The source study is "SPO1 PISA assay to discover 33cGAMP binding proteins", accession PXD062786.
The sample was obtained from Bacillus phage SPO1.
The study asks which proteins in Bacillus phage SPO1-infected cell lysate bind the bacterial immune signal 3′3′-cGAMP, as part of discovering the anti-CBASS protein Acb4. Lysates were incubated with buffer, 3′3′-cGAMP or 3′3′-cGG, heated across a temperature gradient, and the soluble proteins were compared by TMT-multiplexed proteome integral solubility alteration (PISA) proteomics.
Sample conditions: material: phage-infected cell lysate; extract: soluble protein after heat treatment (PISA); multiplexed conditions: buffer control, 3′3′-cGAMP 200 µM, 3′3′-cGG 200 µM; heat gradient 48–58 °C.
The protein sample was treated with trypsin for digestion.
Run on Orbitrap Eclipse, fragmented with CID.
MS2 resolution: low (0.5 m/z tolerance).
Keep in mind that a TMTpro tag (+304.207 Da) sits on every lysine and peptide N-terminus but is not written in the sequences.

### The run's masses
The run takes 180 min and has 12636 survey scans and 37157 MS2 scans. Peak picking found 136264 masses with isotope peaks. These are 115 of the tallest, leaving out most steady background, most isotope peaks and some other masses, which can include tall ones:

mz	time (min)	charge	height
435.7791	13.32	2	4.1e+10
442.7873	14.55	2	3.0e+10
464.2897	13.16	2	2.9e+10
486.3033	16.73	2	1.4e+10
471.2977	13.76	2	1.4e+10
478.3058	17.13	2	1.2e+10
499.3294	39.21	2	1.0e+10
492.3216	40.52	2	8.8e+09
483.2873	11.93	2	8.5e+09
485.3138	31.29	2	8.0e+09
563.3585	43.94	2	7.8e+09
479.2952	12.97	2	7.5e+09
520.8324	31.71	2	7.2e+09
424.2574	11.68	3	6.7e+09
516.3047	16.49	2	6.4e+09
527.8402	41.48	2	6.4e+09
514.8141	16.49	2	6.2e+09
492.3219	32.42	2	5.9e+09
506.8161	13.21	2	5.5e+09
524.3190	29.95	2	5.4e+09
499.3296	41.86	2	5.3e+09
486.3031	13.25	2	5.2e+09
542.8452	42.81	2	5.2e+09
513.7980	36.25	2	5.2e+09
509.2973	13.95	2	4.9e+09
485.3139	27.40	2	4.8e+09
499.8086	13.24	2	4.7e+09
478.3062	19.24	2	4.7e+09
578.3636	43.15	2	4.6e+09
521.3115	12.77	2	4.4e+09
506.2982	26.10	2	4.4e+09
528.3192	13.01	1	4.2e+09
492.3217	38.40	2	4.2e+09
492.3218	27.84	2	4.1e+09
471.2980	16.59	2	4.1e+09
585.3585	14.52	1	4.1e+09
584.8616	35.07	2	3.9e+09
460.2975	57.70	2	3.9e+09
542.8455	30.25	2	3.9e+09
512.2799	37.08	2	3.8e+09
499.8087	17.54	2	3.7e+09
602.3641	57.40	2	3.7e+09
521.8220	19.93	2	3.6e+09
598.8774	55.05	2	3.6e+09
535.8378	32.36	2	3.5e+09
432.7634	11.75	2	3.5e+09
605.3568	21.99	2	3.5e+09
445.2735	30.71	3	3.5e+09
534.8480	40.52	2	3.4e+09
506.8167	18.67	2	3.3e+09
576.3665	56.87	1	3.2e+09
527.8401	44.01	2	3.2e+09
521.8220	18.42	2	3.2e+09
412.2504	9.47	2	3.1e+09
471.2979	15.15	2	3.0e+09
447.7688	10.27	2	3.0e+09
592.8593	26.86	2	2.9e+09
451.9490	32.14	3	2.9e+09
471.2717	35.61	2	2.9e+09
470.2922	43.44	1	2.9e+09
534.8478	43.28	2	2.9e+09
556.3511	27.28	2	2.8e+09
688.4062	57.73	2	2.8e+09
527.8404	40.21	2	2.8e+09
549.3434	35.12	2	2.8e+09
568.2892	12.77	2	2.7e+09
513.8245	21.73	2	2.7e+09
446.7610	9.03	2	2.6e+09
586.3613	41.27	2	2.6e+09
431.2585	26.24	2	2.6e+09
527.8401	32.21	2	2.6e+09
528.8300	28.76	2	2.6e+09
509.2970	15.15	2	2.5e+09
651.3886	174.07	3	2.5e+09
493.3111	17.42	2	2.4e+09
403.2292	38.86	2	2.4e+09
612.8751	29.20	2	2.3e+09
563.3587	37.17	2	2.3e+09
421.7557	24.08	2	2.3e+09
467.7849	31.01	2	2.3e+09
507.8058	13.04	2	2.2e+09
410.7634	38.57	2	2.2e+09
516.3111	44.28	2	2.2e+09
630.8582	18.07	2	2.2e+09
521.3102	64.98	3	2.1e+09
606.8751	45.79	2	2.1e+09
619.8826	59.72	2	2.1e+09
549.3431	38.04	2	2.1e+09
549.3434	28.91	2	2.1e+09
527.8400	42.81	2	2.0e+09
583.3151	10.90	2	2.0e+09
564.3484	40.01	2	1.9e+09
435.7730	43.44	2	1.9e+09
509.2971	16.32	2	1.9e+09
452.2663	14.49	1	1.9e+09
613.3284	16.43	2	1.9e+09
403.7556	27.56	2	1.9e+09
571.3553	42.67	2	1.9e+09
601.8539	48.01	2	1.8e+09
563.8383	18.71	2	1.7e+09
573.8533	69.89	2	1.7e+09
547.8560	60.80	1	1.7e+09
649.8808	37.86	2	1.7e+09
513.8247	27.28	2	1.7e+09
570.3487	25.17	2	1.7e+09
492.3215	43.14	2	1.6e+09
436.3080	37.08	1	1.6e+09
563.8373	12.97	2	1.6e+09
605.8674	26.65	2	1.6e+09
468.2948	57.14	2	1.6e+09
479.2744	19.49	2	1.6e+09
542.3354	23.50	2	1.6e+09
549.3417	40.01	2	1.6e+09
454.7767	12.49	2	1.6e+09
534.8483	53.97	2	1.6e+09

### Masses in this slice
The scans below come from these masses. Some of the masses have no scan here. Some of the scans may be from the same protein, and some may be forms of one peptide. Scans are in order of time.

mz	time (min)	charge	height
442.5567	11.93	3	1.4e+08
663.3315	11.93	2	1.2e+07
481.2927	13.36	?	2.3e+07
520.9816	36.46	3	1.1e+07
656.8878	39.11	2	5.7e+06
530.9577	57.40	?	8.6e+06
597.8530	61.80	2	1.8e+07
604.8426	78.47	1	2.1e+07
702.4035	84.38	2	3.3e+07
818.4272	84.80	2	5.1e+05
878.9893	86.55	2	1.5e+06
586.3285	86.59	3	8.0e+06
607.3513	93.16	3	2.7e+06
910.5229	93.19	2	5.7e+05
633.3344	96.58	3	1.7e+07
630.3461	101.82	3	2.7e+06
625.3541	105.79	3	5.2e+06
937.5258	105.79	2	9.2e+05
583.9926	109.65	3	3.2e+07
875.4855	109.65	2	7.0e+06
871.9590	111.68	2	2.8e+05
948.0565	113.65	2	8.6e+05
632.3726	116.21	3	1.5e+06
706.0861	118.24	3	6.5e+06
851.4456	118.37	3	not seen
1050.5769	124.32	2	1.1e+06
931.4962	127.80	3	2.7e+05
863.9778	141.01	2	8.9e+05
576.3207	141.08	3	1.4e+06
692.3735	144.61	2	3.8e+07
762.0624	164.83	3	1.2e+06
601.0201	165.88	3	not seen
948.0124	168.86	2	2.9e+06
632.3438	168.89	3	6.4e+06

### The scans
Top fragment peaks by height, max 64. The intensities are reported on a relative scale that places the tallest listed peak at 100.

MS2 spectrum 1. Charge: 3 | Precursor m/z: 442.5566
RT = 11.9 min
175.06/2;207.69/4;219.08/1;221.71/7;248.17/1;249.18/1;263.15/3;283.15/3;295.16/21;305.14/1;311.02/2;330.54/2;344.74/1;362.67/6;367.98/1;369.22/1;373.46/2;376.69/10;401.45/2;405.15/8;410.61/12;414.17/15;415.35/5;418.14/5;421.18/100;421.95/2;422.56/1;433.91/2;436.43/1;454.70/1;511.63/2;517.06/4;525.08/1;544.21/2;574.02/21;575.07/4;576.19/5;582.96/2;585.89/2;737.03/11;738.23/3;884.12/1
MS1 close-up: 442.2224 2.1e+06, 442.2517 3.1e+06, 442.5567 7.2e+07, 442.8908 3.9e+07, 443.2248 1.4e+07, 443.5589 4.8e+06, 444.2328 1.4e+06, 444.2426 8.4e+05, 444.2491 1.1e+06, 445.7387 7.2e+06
Possible identities:
* HM(+15.99)YGVNER | secure
Peaks accounted for:
b2++ 295.16
y5 574.02
a1 414.17
y6 737.03
b3++ 376.69
b4++ 405.15
b1++ 221.71
y3 418.14
b7++ 576.19
y4 517.06
y5 isotope 575.07
y1 175.06

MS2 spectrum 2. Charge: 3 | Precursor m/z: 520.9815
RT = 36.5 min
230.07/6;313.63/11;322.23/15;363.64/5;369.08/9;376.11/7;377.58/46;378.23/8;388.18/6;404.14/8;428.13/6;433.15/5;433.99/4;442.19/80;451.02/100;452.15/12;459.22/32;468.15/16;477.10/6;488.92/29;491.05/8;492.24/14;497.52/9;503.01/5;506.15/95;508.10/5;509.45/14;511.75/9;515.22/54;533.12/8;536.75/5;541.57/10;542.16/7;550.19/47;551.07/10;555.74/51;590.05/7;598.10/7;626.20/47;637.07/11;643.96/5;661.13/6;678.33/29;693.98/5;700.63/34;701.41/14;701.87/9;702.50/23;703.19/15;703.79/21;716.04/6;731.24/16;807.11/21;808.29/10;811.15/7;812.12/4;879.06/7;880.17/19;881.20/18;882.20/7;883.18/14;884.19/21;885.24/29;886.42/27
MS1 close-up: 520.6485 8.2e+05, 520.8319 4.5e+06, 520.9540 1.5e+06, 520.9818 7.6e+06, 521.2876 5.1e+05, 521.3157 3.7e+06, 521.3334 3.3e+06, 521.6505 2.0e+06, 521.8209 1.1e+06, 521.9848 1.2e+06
Possible identities:
* ALHQEQVK | secure
Peaks accounted for:
y1 451.02
b6++ 506.15
b5++ 442.19
b7++ 555.74
y2 550.19
b3 626.20
b4++ 377.58
y3 678.33
y4 807.11
y5++ 468.15
b5 883.18
y1 isotope 452.15
b3++ 313.63
y4 isotope 808.29
y2 isotope 551.07
y2-NH3 533.12
y4++ 404.14
b1 376.11
a3 598.10
y3-NH3 661.13
y6++ 536.75

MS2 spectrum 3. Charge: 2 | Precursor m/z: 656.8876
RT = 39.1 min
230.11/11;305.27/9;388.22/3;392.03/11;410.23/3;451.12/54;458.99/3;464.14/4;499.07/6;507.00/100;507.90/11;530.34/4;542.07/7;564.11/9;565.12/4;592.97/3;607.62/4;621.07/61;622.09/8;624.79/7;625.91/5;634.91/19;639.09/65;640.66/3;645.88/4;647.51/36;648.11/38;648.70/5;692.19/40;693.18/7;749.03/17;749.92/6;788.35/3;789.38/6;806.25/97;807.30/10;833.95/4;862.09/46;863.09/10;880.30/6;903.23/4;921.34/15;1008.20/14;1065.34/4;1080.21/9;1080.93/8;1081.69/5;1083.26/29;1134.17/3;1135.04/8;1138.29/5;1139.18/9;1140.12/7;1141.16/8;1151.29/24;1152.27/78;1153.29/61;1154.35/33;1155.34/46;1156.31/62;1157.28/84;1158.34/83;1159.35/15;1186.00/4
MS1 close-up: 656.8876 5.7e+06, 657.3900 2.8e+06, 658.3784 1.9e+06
Possible identities:
* SDNAGLK | secure
Peaks accounted for:
b2 507.00
y5 806.25
b3 621.07
y1 451.12
b6 862.09
y4 692.19
p-H2O++ 648.11
b5 749.03
y6 921.34
b1 392.03
b2 isotope 507.90
b6 isotope 863.09
y5 isotope 807.30
y2 564.11
b3 isotope 622.09
y4 isotope 693.18
b5 isotope 749.92
y2 isotope 565.12
y6-H2O 903.23
y5-H2O 788.35

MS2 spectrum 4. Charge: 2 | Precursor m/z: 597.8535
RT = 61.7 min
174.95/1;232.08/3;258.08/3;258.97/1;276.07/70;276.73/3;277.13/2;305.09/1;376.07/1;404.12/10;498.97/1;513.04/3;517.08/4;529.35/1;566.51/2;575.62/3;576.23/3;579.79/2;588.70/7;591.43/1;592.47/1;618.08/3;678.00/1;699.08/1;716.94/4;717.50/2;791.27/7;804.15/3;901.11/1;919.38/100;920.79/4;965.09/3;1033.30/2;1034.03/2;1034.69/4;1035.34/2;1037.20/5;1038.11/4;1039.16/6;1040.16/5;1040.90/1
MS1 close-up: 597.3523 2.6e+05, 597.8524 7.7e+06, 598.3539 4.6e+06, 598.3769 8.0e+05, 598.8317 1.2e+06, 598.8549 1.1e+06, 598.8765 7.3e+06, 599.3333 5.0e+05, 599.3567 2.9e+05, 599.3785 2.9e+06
Possible identities:
* VITVSDTR | secure
Peaks accounted for:
b6 919.38
y2 276.07
b1 404.12
p-H2O++ 588.70
y7 791.27
b2 517.08
y2-H2O 258.08
y1 174.95

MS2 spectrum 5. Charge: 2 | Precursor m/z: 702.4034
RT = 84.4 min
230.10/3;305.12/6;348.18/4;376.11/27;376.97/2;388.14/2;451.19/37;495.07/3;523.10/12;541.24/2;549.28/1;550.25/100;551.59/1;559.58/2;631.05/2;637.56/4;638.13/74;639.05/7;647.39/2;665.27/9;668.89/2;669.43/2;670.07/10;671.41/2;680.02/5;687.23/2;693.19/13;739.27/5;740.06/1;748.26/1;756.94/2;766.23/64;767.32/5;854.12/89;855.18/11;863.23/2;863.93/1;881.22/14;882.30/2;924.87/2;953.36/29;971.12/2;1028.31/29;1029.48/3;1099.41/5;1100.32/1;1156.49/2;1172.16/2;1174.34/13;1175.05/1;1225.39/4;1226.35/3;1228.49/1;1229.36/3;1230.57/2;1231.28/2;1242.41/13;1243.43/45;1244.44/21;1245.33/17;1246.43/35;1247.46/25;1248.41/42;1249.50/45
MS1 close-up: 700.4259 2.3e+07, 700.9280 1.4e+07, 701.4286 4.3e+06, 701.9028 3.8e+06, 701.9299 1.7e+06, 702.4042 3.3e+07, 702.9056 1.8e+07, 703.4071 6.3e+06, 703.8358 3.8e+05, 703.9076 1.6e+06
Possible identities:
* AFDTDVK | secure
Peaks accounted for:
y2 550.25
b5 854.12
b3 638.13
y4 766.23
y1 451.19
b6 953.36
y6 1028.31
b1 376.11
y5 881.22
p-H2O++ 693.19
b2 523.10
b5 isotope 855.18
y3 665.27
b3 isotope 639.05
y4 isotope 767.32
b4 739.27
a1 348.18
y6 isotope 1029.48
a2 495.07
y5-H2O 863.23
y3-H2O 647.39
y5 isotope 882.30
b1 isotope 376.97

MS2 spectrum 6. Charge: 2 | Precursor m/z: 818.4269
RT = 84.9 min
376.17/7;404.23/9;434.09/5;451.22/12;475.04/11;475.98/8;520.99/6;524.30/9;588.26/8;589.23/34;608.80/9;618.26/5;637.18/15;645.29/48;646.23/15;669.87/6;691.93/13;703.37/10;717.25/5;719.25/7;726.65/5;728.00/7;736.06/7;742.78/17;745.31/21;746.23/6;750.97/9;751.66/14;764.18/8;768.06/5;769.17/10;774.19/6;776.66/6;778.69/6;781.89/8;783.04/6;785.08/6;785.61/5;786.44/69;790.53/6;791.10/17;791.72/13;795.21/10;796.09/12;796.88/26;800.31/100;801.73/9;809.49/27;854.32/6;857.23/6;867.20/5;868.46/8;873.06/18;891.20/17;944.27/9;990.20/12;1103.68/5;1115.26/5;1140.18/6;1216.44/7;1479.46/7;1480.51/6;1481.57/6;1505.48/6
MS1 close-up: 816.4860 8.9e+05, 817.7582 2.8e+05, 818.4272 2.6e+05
Possible identities:
* ELVVQAGNTGTQD | secure
Peaks accounted for:
p-H2O++ 809.49
b4 745.31
y9 891.20
b3 646.23
y10 990.20
b6 944.27
b9 1216.44
b4 isotope 746.23
y5 520.99
b1 434.09
a4 717.25
a3 618.26

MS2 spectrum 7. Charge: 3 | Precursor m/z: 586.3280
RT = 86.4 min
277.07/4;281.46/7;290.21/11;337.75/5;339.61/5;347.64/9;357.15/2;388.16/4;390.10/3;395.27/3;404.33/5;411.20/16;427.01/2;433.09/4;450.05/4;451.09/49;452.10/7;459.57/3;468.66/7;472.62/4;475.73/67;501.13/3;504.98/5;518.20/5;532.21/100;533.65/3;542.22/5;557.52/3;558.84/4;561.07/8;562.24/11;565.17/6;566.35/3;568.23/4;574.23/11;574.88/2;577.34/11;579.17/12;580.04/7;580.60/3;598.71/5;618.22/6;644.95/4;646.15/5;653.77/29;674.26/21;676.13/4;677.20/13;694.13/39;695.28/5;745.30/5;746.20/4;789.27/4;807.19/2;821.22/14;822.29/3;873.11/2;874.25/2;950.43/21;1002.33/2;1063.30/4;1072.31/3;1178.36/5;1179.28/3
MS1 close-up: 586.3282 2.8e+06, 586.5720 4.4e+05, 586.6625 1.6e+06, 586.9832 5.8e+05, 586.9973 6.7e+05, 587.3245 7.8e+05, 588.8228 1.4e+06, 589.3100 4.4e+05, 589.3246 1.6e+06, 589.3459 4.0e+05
Possible identities:
* QQLM(+15.99)ELDQK | secure
Peaks accounted for:
b6++ 532.21
b5++ 475.73
y1 451.09
y3 694.13
b8++ or y8-H2O++ 653.77
b3 674.26
b5 950.43
b4++ 411.20
b4 821.22
y3-NH3 677.20
y2 579.17
y2-NH3 562.24
y2++ 290.21
y3++ 347.64
y1 isotope 452.10
y5++ 468.66
y3 isotope 695.28
y6++ 542.22
b7 1178.36
a3 646.15
y7++ 598.71
b6 1063.30
y4-H2O 789.27
b4 isotope 822.29
b7 isotope 1179.28
y4 807.19

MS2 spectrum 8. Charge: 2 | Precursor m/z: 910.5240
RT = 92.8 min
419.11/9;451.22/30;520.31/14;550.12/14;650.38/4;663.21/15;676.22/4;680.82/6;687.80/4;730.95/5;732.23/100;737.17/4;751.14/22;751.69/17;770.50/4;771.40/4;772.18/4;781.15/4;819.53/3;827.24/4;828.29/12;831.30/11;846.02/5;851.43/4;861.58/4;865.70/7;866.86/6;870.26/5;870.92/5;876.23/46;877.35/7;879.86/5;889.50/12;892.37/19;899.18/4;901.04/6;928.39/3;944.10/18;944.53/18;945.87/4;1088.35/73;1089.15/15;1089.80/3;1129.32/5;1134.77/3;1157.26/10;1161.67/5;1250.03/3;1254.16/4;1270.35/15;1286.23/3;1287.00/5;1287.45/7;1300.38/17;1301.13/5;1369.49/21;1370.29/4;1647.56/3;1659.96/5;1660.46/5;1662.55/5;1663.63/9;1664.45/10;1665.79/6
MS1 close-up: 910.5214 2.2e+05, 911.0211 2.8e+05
Possible identities:
* NTPDPDGGVIVK | secure
Peaks accounted for:
b4 732.23
y8 1088.35
y6 876.23
y1 451.22
b11 1369.49
b6 944.10
y10 1300.38
b10 1270.35
y3 663.21
b2 520.31
y2 550.12
b9 1157.26
b1 419.11
y6 isotope 877.35
a9 1129.32
b11 isotope 1370.29
y5 819.53

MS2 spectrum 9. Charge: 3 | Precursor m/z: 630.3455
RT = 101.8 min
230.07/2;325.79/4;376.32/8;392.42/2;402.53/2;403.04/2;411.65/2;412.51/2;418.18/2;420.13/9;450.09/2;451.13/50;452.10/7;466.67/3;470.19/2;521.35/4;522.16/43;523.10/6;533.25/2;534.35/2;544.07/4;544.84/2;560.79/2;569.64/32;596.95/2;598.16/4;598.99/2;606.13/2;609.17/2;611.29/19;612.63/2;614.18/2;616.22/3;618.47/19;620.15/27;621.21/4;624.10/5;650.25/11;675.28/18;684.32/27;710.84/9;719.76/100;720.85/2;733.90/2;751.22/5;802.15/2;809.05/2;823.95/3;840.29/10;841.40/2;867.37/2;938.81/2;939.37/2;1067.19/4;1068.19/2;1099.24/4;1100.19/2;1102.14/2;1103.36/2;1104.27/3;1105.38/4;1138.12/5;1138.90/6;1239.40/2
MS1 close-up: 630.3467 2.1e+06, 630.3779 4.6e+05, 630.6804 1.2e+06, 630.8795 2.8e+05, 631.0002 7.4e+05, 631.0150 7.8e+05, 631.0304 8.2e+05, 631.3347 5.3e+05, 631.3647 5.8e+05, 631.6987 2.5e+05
Possible identities:
* FGSDLDQATQAK | secure
Peaks accounted for:
b11++ or y11++ 719.76
y1 451.13
y2 522.16
b8++ 569.64
b9++ 620.15
b10++ 684.32
b9-H2O++ 611.29
b10-H2O++ 675.28
y3 650.25
b11-H2O++ or y11-NH3++ 710.84
y4++ 376.32
y2 isotope 523.10
y4 751.22
y6-H2O++ 466.67
b6 939.37
b7++ 534.35
y5++ 411.65
b6++ 470.19
b9 1239.40

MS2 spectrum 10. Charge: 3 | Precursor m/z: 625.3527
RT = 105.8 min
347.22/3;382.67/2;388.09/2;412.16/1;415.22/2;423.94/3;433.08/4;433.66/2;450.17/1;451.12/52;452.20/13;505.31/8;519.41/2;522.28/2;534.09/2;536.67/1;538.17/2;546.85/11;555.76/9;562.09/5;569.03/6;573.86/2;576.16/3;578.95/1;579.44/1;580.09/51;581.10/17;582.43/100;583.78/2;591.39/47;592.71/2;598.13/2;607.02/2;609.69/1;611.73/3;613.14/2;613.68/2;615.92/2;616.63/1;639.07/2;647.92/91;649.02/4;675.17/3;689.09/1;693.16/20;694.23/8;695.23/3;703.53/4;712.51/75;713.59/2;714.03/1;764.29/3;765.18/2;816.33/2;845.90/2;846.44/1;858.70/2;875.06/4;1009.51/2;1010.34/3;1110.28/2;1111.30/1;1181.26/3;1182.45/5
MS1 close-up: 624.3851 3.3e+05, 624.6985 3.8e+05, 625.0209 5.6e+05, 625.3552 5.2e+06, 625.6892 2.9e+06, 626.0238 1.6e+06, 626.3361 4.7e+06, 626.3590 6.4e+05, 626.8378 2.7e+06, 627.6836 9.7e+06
Possible identities:
* QLGDQYTALEK | secure
Peaks accounted for:
b8-H2O++ 582.43
b9++ 647.92
b10++ 712.51
y1 451.12
y2 580.09
b8++ 591.39
y3 693.16
y2 isotope 581.10
y1 isotope 452.20
b7-H2O++ 546.85
b7++ 555.76
y3 isotope 694.23
b6++ 505.31
y2-H2O 562.09
y4 764.29
y3++ 347.22
y3-H2O 675.17
b8 1181.26
y4++ 382.67
b7 1110.28
b6 1009.51
b7 isotope 1111.30

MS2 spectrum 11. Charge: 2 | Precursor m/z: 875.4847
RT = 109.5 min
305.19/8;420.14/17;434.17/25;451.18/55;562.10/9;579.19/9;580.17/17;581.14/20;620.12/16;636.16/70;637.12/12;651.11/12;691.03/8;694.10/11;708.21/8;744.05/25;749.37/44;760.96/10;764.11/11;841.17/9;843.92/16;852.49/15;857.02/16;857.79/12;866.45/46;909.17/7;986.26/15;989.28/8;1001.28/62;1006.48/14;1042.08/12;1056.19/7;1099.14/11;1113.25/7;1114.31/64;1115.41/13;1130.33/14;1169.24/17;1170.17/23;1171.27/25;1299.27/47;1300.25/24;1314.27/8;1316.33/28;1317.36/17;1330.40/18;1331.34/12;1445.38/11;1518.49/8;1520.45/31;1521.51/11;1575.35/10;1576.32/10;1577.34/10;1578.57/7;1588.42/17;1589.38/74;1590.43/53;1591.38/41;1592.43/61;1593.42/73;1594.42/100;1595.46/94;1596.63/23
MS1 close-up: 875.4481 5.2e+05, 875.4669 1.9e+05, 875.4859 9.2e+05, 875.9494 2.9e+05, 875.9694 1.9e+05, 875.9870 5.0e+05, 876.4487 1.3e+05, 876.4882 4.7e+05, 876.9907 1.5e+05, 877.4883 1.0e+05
Possible identities:
* EFYQEIGQK | secure
Peaks accounted for:
y3 636.16
b6 1114.31
b5 1001.28
y1 451.18
b8 1299.27
p-H2O++ 866.45
y4 749.37
y8 1316.33
b1 or y1-NH3 434.17
b7 1171.27
b3 744.05
b8 isotope 1300.25
b2 581.14
y8 isotope 1317.36
y7 1169.24
y6 1006.48
b6 isotope 1115.41
y3 isotope 637.12
y2-NH3 562.10
y2 579.19
y6-NH3 989.28

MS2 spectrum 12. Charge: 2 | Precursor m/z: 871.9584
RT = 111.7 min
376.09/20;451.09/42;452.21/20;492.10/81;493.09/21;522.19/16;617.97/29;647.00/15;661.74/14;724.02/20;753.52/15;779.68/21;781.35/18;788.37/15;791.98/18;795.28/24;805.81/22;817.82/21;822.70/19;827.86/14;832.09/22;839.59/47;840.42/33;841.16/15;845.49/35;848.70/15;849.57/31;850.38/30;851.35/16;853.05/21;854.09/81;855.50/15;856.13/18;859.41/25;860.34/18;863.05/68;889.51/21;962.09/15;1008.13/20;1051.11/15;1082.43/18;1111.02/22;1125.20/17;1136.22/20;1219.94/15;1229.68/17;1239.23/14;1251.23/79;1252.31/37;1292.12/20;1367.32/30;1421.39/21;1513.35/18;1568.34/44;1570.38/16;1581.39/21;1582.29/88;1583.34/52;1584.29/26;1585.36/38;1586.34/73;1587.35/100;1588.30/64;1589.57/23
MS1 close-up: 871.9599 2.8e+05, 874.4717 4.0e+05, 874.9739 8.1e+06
Possible identities:
* AQNYNLQDAVFR | secure
Peaks accounted for:
y4 492.10
b8 1251.23
p-H2O++ 863.05
b11 1568.34
b8 isotope 1252.31
y11 1367.32
b3 617.97
y4 isotope 493.09
b10 1421.39
b6 1008.13
b7 1136.22
b1 376.09
y9 1125.20
y8 962.09
y10 1239.23

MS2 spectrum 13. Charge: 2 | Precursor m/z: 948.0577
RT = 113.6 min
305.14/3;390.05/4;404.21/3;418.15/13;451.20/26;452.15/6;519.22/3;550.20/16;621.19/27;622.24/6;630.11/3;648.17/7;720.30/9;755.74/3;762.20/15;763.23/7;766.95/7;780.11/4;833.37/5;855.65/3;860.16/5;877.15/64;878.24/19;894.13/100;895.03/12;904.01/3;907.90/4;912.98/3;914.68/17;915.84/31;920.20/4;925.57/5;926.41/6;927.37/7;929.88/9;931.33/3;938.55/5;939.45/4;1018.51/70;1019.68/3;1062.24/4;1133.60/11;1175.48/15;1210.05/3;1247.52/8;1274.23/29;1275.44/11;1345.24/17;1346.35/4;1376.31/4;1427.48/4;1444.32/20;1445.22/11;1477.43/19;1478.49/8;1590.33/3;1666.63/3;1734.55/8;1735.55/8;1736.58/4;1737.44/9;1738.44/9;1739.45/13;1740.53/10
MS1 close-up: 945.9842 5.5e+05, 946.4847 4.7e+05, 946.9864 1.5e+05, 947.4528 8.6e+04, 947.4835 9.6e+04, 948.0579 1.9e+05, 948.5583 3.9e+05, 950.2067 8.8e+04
Possible identities:
* ITENN(+0.98)GQLVAVK | secure
Peaks accounted for:
y7 1018.51
b5 877.15
y3 621.19
y1 451.20
y11 1477.43
b5 isotope 878.24
y2 550.20
b4 762.20
b8 1175.48
b1 418.15
y8 1133.60
y4 720.30
y9 1247.52
y11 isotope 1478.49
b4 isotope 763.23
b3 648.17
y1 isotope 452.15
y3 isotope 622.24
y5 833.37
b5-NH3 860.16
a1 390.05
b11-NH3 1427.48
b7 1062.24
b2 519.22
b3-H2O 630.11
y7 isotope 1019.68

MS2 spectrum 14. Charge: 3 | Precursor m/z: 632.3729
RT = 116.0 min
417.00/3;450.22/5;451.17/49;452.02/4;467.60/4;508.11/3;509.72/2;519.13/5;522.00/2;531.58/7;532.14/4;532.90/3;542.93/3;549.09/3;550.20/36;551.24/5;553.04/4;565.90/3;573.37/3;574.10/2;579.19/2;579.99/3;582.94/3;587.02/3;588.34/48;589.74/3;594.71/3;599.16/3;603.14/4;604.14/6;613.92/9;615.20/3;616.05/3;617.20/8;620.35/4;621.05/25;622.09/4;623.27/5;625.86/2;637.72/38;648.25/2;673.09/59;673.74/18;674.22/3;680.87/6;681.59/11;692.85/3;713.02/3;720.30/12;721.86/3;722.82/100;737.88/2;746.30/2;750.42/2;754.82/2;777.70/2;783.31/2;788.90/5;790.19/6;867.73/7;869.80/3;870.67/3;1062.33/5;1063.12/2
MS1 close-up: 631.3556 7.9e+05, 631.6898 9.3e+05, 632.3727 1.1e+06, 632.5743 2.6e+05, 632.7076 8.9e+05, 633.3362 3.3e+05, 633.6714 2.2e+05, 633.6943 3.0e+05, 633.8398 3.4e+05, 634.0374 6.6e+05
The same neutral mass as scan 13, in a different charge state, but 2 min later. The peaks in common include that scan's b2, b3, b7, y1, y2, y3 and y4.
Possible identities:
* ITENN(+0.98)GQLVAVK | favoured
* ITEN(+0.98)NGQLVAVK | outside chance
Too few site-determining ions to place the modification firmly.
Peaks accounted for (first sequence):
b11++ 722.82
b10++ 673.09
y1 451.17
b8++ 588.34
b9++ 637.72
y2 550.20
y3 621.05
y4 720.30
y2 isotope 551.24
b2 519.13
b7 1062.33
y1 isotope 452.02
y3 isotope 622.09
b3 648.25

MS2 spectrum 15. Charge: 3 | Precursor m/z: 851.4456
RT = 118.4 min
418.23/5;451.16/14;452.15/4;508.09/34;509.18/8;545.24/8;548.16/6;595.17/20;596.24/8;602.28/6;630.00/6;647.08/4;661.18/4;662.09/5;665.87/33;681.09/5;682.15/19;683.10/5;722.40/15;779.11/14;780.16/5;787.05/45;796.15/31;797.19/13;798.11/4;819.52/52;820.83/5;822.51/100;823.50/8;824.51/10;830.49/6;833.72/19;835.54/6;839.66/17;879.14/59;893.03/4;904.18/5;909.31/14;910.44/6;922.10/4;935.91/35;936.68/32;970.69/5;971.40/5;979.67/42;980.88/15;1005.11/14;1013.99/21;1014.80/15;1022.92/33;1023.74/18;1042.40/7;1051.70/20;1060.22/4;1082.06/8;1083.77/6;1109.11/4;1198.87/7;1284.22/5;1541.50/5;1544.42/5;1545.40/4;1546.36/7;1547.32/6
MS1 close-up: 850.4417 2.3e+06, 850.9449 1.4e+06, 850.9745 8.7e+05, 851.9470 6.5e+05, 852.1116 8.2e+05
Possible identities:
* AHNDEM(+15.99)ALGALEAINSSGK | secure
Peaks accounted for:
b13++ 822.51
b14++ 879.14
b12++ 787.05
b16++ 979.67
b15++ 935.91
y2 508.09
b17++ 1022.92
b10++ 665.87
y5 796.15
b17-H2O++ 1013.99
y3 595.17
b18++ 1051.70
y4 682.15
b11++ 722.40
y5-NH3 779.11
y6 909.31
y1 451.16
y5 isotope 797.19
y3 isotope 596.24
b7++ 545.24
y2 isotope 509.18
b18-H2O++ 1042.40
y6 isotope 910.44
y4 isotope 683.10
y5-NH3 isotope 780.16
y10++ 647.08
y1 isotope 452.15

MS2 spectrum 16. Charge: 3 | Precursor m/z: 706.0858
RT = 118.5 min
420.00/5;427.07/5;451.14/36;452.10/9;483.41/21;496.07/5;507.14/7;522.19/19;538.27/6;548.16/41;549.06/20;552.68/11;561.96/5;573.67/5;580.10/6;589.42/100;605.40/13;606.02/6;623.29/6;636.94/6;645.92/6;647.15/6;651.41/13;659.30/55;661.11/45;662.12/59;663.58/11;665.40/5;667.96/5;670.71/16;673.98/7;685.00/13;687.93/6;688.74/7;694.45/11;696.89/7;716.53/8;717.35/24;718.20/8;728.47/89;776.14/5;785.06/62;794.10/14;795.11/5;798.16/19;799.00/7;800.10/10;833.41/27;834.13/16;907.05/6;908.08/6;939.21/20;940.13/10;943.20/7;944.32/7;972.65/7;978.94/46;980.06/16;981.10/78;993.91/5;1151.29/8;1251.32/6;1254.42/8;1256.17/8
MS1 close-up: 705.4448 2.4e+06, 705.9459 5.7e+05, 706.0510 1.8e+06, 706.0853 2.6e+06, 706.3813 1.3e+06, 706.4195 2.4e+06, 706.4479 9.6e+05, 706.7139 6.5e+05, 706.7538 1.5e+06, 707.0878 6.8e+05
Possible identities:
* DKLPDYDLPK | secure
Peaks accounted for:
b5++ 589.42
b7++ 728.47
b8++ 785.06
y3 661.11
y2 548.16
y1 451.14
b9++ 833.41
b3++ 483.41
y5 939.21
y2 isotope 549.06
b6++ 670.71
y5 isotope 940.13
y1 isotope 452.10
y7 1151.29
b1 420.00

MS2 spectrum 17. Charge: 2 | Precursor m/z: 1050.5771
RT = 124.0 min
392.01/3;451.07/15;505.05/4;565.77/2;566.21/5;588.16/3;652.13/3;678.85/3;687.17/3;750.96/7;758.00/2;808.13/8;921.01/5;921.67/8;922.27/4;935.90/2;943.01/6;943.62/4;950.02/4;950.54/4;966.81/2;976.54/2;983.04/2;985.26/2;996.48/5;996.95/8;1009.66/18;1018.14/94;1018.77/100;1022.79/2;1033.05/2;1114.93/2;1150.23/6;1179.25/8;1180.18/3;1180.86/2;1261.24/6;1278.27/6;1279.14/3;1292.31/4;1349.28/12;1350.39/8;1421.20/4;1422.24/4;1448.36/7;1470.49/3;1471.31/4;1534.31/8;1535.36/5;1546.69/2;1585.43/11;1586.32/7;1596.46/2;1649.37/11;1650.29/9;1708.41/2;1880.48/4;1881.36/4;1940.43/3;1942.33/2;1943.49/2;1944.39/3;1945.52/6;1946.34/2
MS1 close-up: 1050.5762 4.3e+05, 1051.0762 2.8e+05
Possible identities:
* SLM(+15.99)VAQNDIEIDK | secure
Peaks accounted for:
y6-H2O 1018.14
y1 451.07
y9 1349.28
b12 1649.37
b12 isotope 1650.29
y4 808.13
y9 isotope 1350.39
b8 1179.25
b4 750.96
y10 1448.36
y8 1278.27
y8-NH3 1261.24
y7 1150.23
b9 1292.31
b2 505.05
a6 922.27
b3 652.13
b1 392.01
y8 isotope 1279.14
b8 isotope 1180.18

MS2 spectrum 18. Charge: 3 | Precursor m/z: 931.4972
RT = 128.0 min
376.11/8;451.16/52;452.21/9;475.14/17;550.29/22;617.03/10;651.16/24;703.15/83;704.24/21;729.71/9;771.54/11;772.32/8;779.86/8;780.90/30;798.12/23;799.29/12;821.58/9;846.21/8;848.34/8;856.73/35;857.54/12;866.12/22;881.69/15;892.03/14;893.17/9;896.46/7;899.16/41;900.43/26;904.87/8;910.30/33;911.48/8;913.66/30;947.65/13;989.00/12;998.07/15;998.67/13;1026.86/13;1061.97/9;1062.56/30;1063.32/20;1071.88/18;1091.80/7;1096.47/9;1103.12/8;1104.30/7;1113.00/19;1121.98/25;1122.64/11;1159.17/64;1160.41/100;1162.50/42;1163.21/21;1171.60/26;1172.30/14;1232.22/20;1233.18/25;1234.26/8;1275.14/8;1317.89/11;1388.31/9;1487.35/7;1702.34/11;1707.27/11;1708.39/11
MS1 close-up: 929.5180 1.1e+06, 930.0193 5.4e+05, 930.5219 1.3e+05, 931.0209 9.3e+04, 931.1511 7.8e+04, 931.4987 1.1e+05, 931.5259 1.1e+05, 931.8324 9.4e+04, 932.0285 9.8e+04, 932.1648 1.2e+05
Possible identities:
* HQYEAGLEPQTTAYTFTVK | secure
Peaks accounted for:
y1 451.16
b18-H2O++ 1162.50
y5 899.16
b13-H2O++ 856.73
y6 1062.56
y11++ 780.90
b18++ 1171.60
b17++ 1121.98
y3 651.16
y4 798.12
y2 550.29
b13++ 866.12
b8 1232.22
b17-H2O++ 1113.00
b16++ 1071.88
b15++ 998.07
b14++ 947.65
y4 isotope 799.29
b15-H2O++ 989.00
b10++ 729.71
y1 isotope 452.21
b11++ 779.86

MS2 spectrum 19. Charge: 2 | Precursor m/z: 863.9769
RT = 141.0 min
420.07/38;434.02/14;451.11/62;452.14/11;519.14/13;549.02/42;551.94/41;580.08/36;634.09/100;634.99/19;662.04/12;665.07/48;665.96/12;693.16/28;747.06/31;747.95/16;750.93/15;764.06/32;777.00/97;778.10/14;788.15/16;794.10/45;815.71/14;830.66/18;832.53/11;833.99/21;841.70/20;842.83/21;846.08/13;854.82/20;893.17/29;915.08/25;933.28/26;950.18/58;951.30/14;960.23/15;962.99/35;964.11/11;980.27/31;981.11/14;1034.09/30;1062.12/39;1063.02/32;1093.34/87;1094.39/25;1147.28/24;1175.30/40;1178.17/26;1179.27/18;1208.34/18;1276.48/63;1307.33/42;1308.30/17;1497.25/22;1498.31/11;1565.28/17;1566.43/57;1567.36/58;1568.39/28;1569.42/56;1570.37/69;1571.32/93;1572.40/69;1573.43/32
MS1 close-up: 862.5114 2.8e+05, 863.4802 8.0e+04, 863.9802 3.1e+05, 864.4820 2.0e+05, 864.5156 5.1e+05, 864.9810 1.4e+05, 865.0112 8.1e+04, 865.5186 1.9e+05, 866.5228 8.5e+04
Possible identities:
* EDLDWAIEK | secure
Peaks accounted for:
a3 634.09
b4 777.00
b8 1276.48
y1 451.11
y5 950.18
b2 549.02
y2 580.08
b5 962.99
y4 764.06
b6 1034.09
y3 693.16
y5-NH3 933.28
b7 1147.28
p-H2O++ 854.82
y5 isotope 951.30
b4 isotope 778.10
b1 434.02
b3 662.04
y1 isotope 452.14
b5 isotope 964.11

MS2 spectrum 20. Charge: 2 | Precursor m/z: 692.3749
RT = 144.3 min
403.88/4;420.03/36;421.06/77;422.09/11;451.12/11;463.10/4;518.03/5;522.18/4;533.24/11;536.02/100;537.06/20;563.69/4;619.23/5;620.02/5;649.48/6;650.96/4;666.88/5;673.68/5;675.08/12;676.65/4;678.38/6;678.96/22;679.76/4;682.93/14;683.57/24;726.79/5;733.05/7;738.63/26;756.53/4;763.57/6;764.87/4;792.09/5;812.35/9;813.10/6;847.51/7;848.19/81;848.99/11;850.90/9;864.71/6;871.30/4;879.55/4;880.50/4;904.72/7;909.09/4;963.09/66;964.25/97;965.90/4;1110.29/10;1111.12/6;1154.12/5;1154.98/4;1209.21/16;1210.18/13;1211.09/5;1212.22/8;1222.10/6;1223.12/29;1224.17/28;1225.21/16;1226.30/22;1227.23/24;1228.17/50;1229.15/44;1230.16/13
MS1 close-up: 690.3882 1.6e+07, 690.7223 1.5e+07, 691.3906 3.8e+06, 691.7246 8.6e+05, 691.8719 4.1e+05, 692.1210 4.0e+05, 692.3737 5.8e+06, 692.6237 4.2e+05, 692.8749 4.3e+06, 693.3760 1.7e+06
Possible identities:
* DISLDDFVR | secure
Peaks accounted for:
y4 536.02
y8 964.25
b5 848.19
y3 421.06
b1 420.03
y4 isotope 537.06
b2 533.24
y3 isotope 422.09
b7 1110.29
b7 isotope 1111.12
y4-H2O 518.03

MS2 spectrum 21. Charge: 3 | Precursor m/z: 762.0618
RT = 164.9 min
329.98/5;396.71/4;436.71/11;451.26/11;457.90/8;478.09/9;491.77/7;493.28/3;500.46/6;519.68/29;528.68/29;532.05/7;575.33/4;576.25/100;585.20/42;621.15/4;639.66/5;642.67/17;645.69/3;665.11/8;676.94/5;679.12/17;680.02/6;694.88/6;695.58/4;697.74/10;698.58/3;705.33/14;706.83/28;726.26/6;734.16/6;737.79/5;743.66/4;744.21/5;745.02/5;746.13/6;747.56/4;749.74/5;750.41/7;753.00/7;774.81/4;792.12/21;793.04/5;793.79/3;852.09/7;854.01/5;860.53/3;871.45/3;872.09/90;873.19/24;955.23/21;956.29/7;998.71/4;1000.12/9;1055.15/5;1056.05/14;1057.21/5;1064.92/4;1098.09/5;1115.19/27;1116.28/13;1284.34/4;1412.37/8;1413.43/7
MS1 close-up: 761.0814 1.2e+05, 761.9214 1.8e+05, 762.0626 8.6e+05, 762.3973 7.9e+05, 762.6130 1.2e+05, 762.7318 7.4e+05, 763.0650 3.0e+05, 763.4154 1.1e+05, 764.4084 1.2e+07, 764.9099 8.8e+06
Possible identities:
* QFVLYTLDQPENDELR | probable
Peaks accounted for:
b7-H2O++ 576.25
y7 872.09
b7++ 585.20
b6++ 528.68
b9++ 706.83
y9 1115.19
y7 isotope 873.19
b5 955.23
b4 792.12
b8++ 642.67
b3 679.12
y9 isotope 1116.28
y7++ 436.71
b9-H2O++ 697.74
b5++ 478.09
y8 1000.12
y11++ 665.11
b9 1412.37
y4 532.05
b5 isotope 956.29
b9 isotope 1413.43
b3 isotope 680.02
y8++ 500.46
b4 isotope 793.04
b8 1284.34
b14++ 998.71

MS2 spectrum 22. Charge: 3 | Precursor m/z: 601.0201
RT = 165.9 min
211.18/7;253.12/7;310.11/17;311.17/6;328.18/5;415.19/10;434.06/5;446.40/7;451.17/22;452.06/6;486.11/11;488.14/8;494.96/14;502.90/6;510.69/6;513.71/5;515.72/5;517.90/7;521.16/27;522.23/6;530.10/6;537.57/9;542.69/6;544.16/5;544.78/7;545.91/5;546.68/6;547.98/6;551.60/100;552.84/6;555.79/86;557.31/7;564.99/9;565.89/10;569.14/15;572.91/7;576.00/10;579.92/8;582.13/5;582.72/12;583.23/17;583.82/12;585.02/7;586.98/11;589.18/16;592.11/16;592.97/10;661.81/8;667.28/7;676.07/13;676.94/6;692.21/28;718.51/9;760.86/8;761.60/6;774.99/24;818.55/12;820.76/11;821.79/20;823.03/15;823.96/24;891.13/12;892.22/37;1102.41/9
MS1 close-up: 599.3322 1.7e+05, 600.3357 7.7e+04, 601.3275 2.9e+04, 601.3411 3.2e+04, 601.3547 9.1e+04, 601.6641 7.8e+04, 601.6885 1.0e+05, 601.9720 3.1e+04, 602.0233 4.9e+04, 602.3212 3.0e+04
Possible identities: none found

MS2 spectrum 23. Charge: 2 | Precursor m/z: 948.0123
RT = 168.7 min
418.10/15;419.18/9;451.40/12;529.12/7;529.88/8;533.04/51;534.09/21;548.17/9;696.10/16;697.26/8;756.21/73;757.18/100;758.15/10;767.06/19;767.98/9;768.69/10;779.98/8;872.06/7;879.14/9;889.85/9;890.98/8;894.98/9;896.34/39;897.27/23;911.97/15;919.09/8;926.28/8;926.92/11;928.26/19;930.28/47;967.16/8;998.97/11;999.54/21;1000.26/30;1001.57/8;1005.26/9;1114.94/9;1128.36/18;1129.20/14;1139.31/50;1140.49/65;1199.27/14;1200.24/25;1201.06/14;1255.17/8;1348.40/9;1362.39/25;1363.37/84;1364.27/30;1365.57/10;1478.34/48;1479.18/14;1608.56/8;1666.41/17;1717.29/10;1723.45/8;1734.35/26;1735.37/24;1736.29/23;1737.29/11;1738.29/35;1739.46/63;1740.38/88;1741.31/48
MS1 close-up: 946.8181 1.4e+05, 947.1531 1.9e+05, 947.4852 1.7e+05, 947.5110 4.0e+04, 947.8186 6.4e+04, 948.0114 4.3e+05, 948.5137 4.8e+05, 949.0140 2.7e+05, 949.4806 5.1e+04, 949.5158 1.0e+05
Possible identities:
* LDYAEAGDNIGALLR | secure
Peaks accounted for:
y7 756.21
b2 533.04
b8 1139.31
b5 896.34
y13 1362.39
b5 isotope 897.27
b2 isotope 534.09
y10 999.54
y9 928.26
b4 767.06
y11 1128.36
b3 696.10
b1 418.10
y11 isotope 1129.20
y12 1199.27
b4 isotope 767.98
b10-H2O 1348.40
b6 967.16
b3 isotope 697.26
y5 529.12

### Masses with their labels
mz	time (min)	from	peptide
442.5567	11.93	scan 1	HM(+15.99)YGVNER
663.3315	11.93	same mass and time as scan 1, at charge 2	HM(+15.99)YGVNER
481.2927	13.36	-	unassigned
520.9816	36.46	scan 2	ALHQEQVK
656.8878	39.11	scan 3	SDNAGLK
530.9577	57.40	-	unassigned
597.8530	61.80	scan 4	VITVSDTR
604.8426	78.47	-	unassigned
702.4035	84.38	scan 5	AFDTDVK
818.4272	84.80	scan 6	ELVVQAGNTGTQD
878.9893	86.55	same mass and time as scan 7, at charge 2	QQLM(+15.99)ELDQK
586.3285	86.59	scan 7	QQLM(+15.99)ELDQK
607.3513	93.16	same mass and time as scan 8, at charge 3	NTPDPDGGVIVK
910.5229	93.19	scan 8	NTPDPDGGVIVK
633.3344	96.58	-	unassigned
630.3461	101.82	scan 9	FGSDLDQATQAK
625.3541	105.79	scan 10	QLGDQYTALEK
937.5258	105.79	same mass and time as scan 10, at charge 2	QLGDQYTALEK
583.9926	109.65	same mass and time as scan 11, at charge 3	EFYQEIGQK
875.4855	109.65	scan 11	EFYQEIGQK
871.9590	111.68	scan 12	AQNYNLQDAVFR
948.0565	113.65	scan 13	ITENN(+0.98)GQLVAVK
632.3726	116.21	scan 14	ITENN(+0.98)GQLVAVK (site uncertain)
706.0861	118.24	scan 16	DKLPDYDLPK
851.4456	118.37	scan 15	AHNDEM(+15.99)ALGALEAINSSGK
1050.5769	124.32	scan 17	SLM(+15.99)VAQNDIEIDK
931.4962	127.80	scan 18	HQYEAGLEPQTTAYTFTVK
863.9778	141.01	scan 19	EDLDWAIEK
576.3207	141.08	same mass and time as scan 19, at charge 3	EDLDWAIEK
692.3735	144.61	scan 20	DISLDDFVR
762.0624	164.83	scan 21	QFVLYTLDQPENDELR
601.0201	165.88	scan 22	unassigned
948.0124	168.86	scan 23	LDYAEAGDNIGALLR
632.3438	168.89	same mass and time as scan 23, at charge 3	LDYAEAGDNIGALLR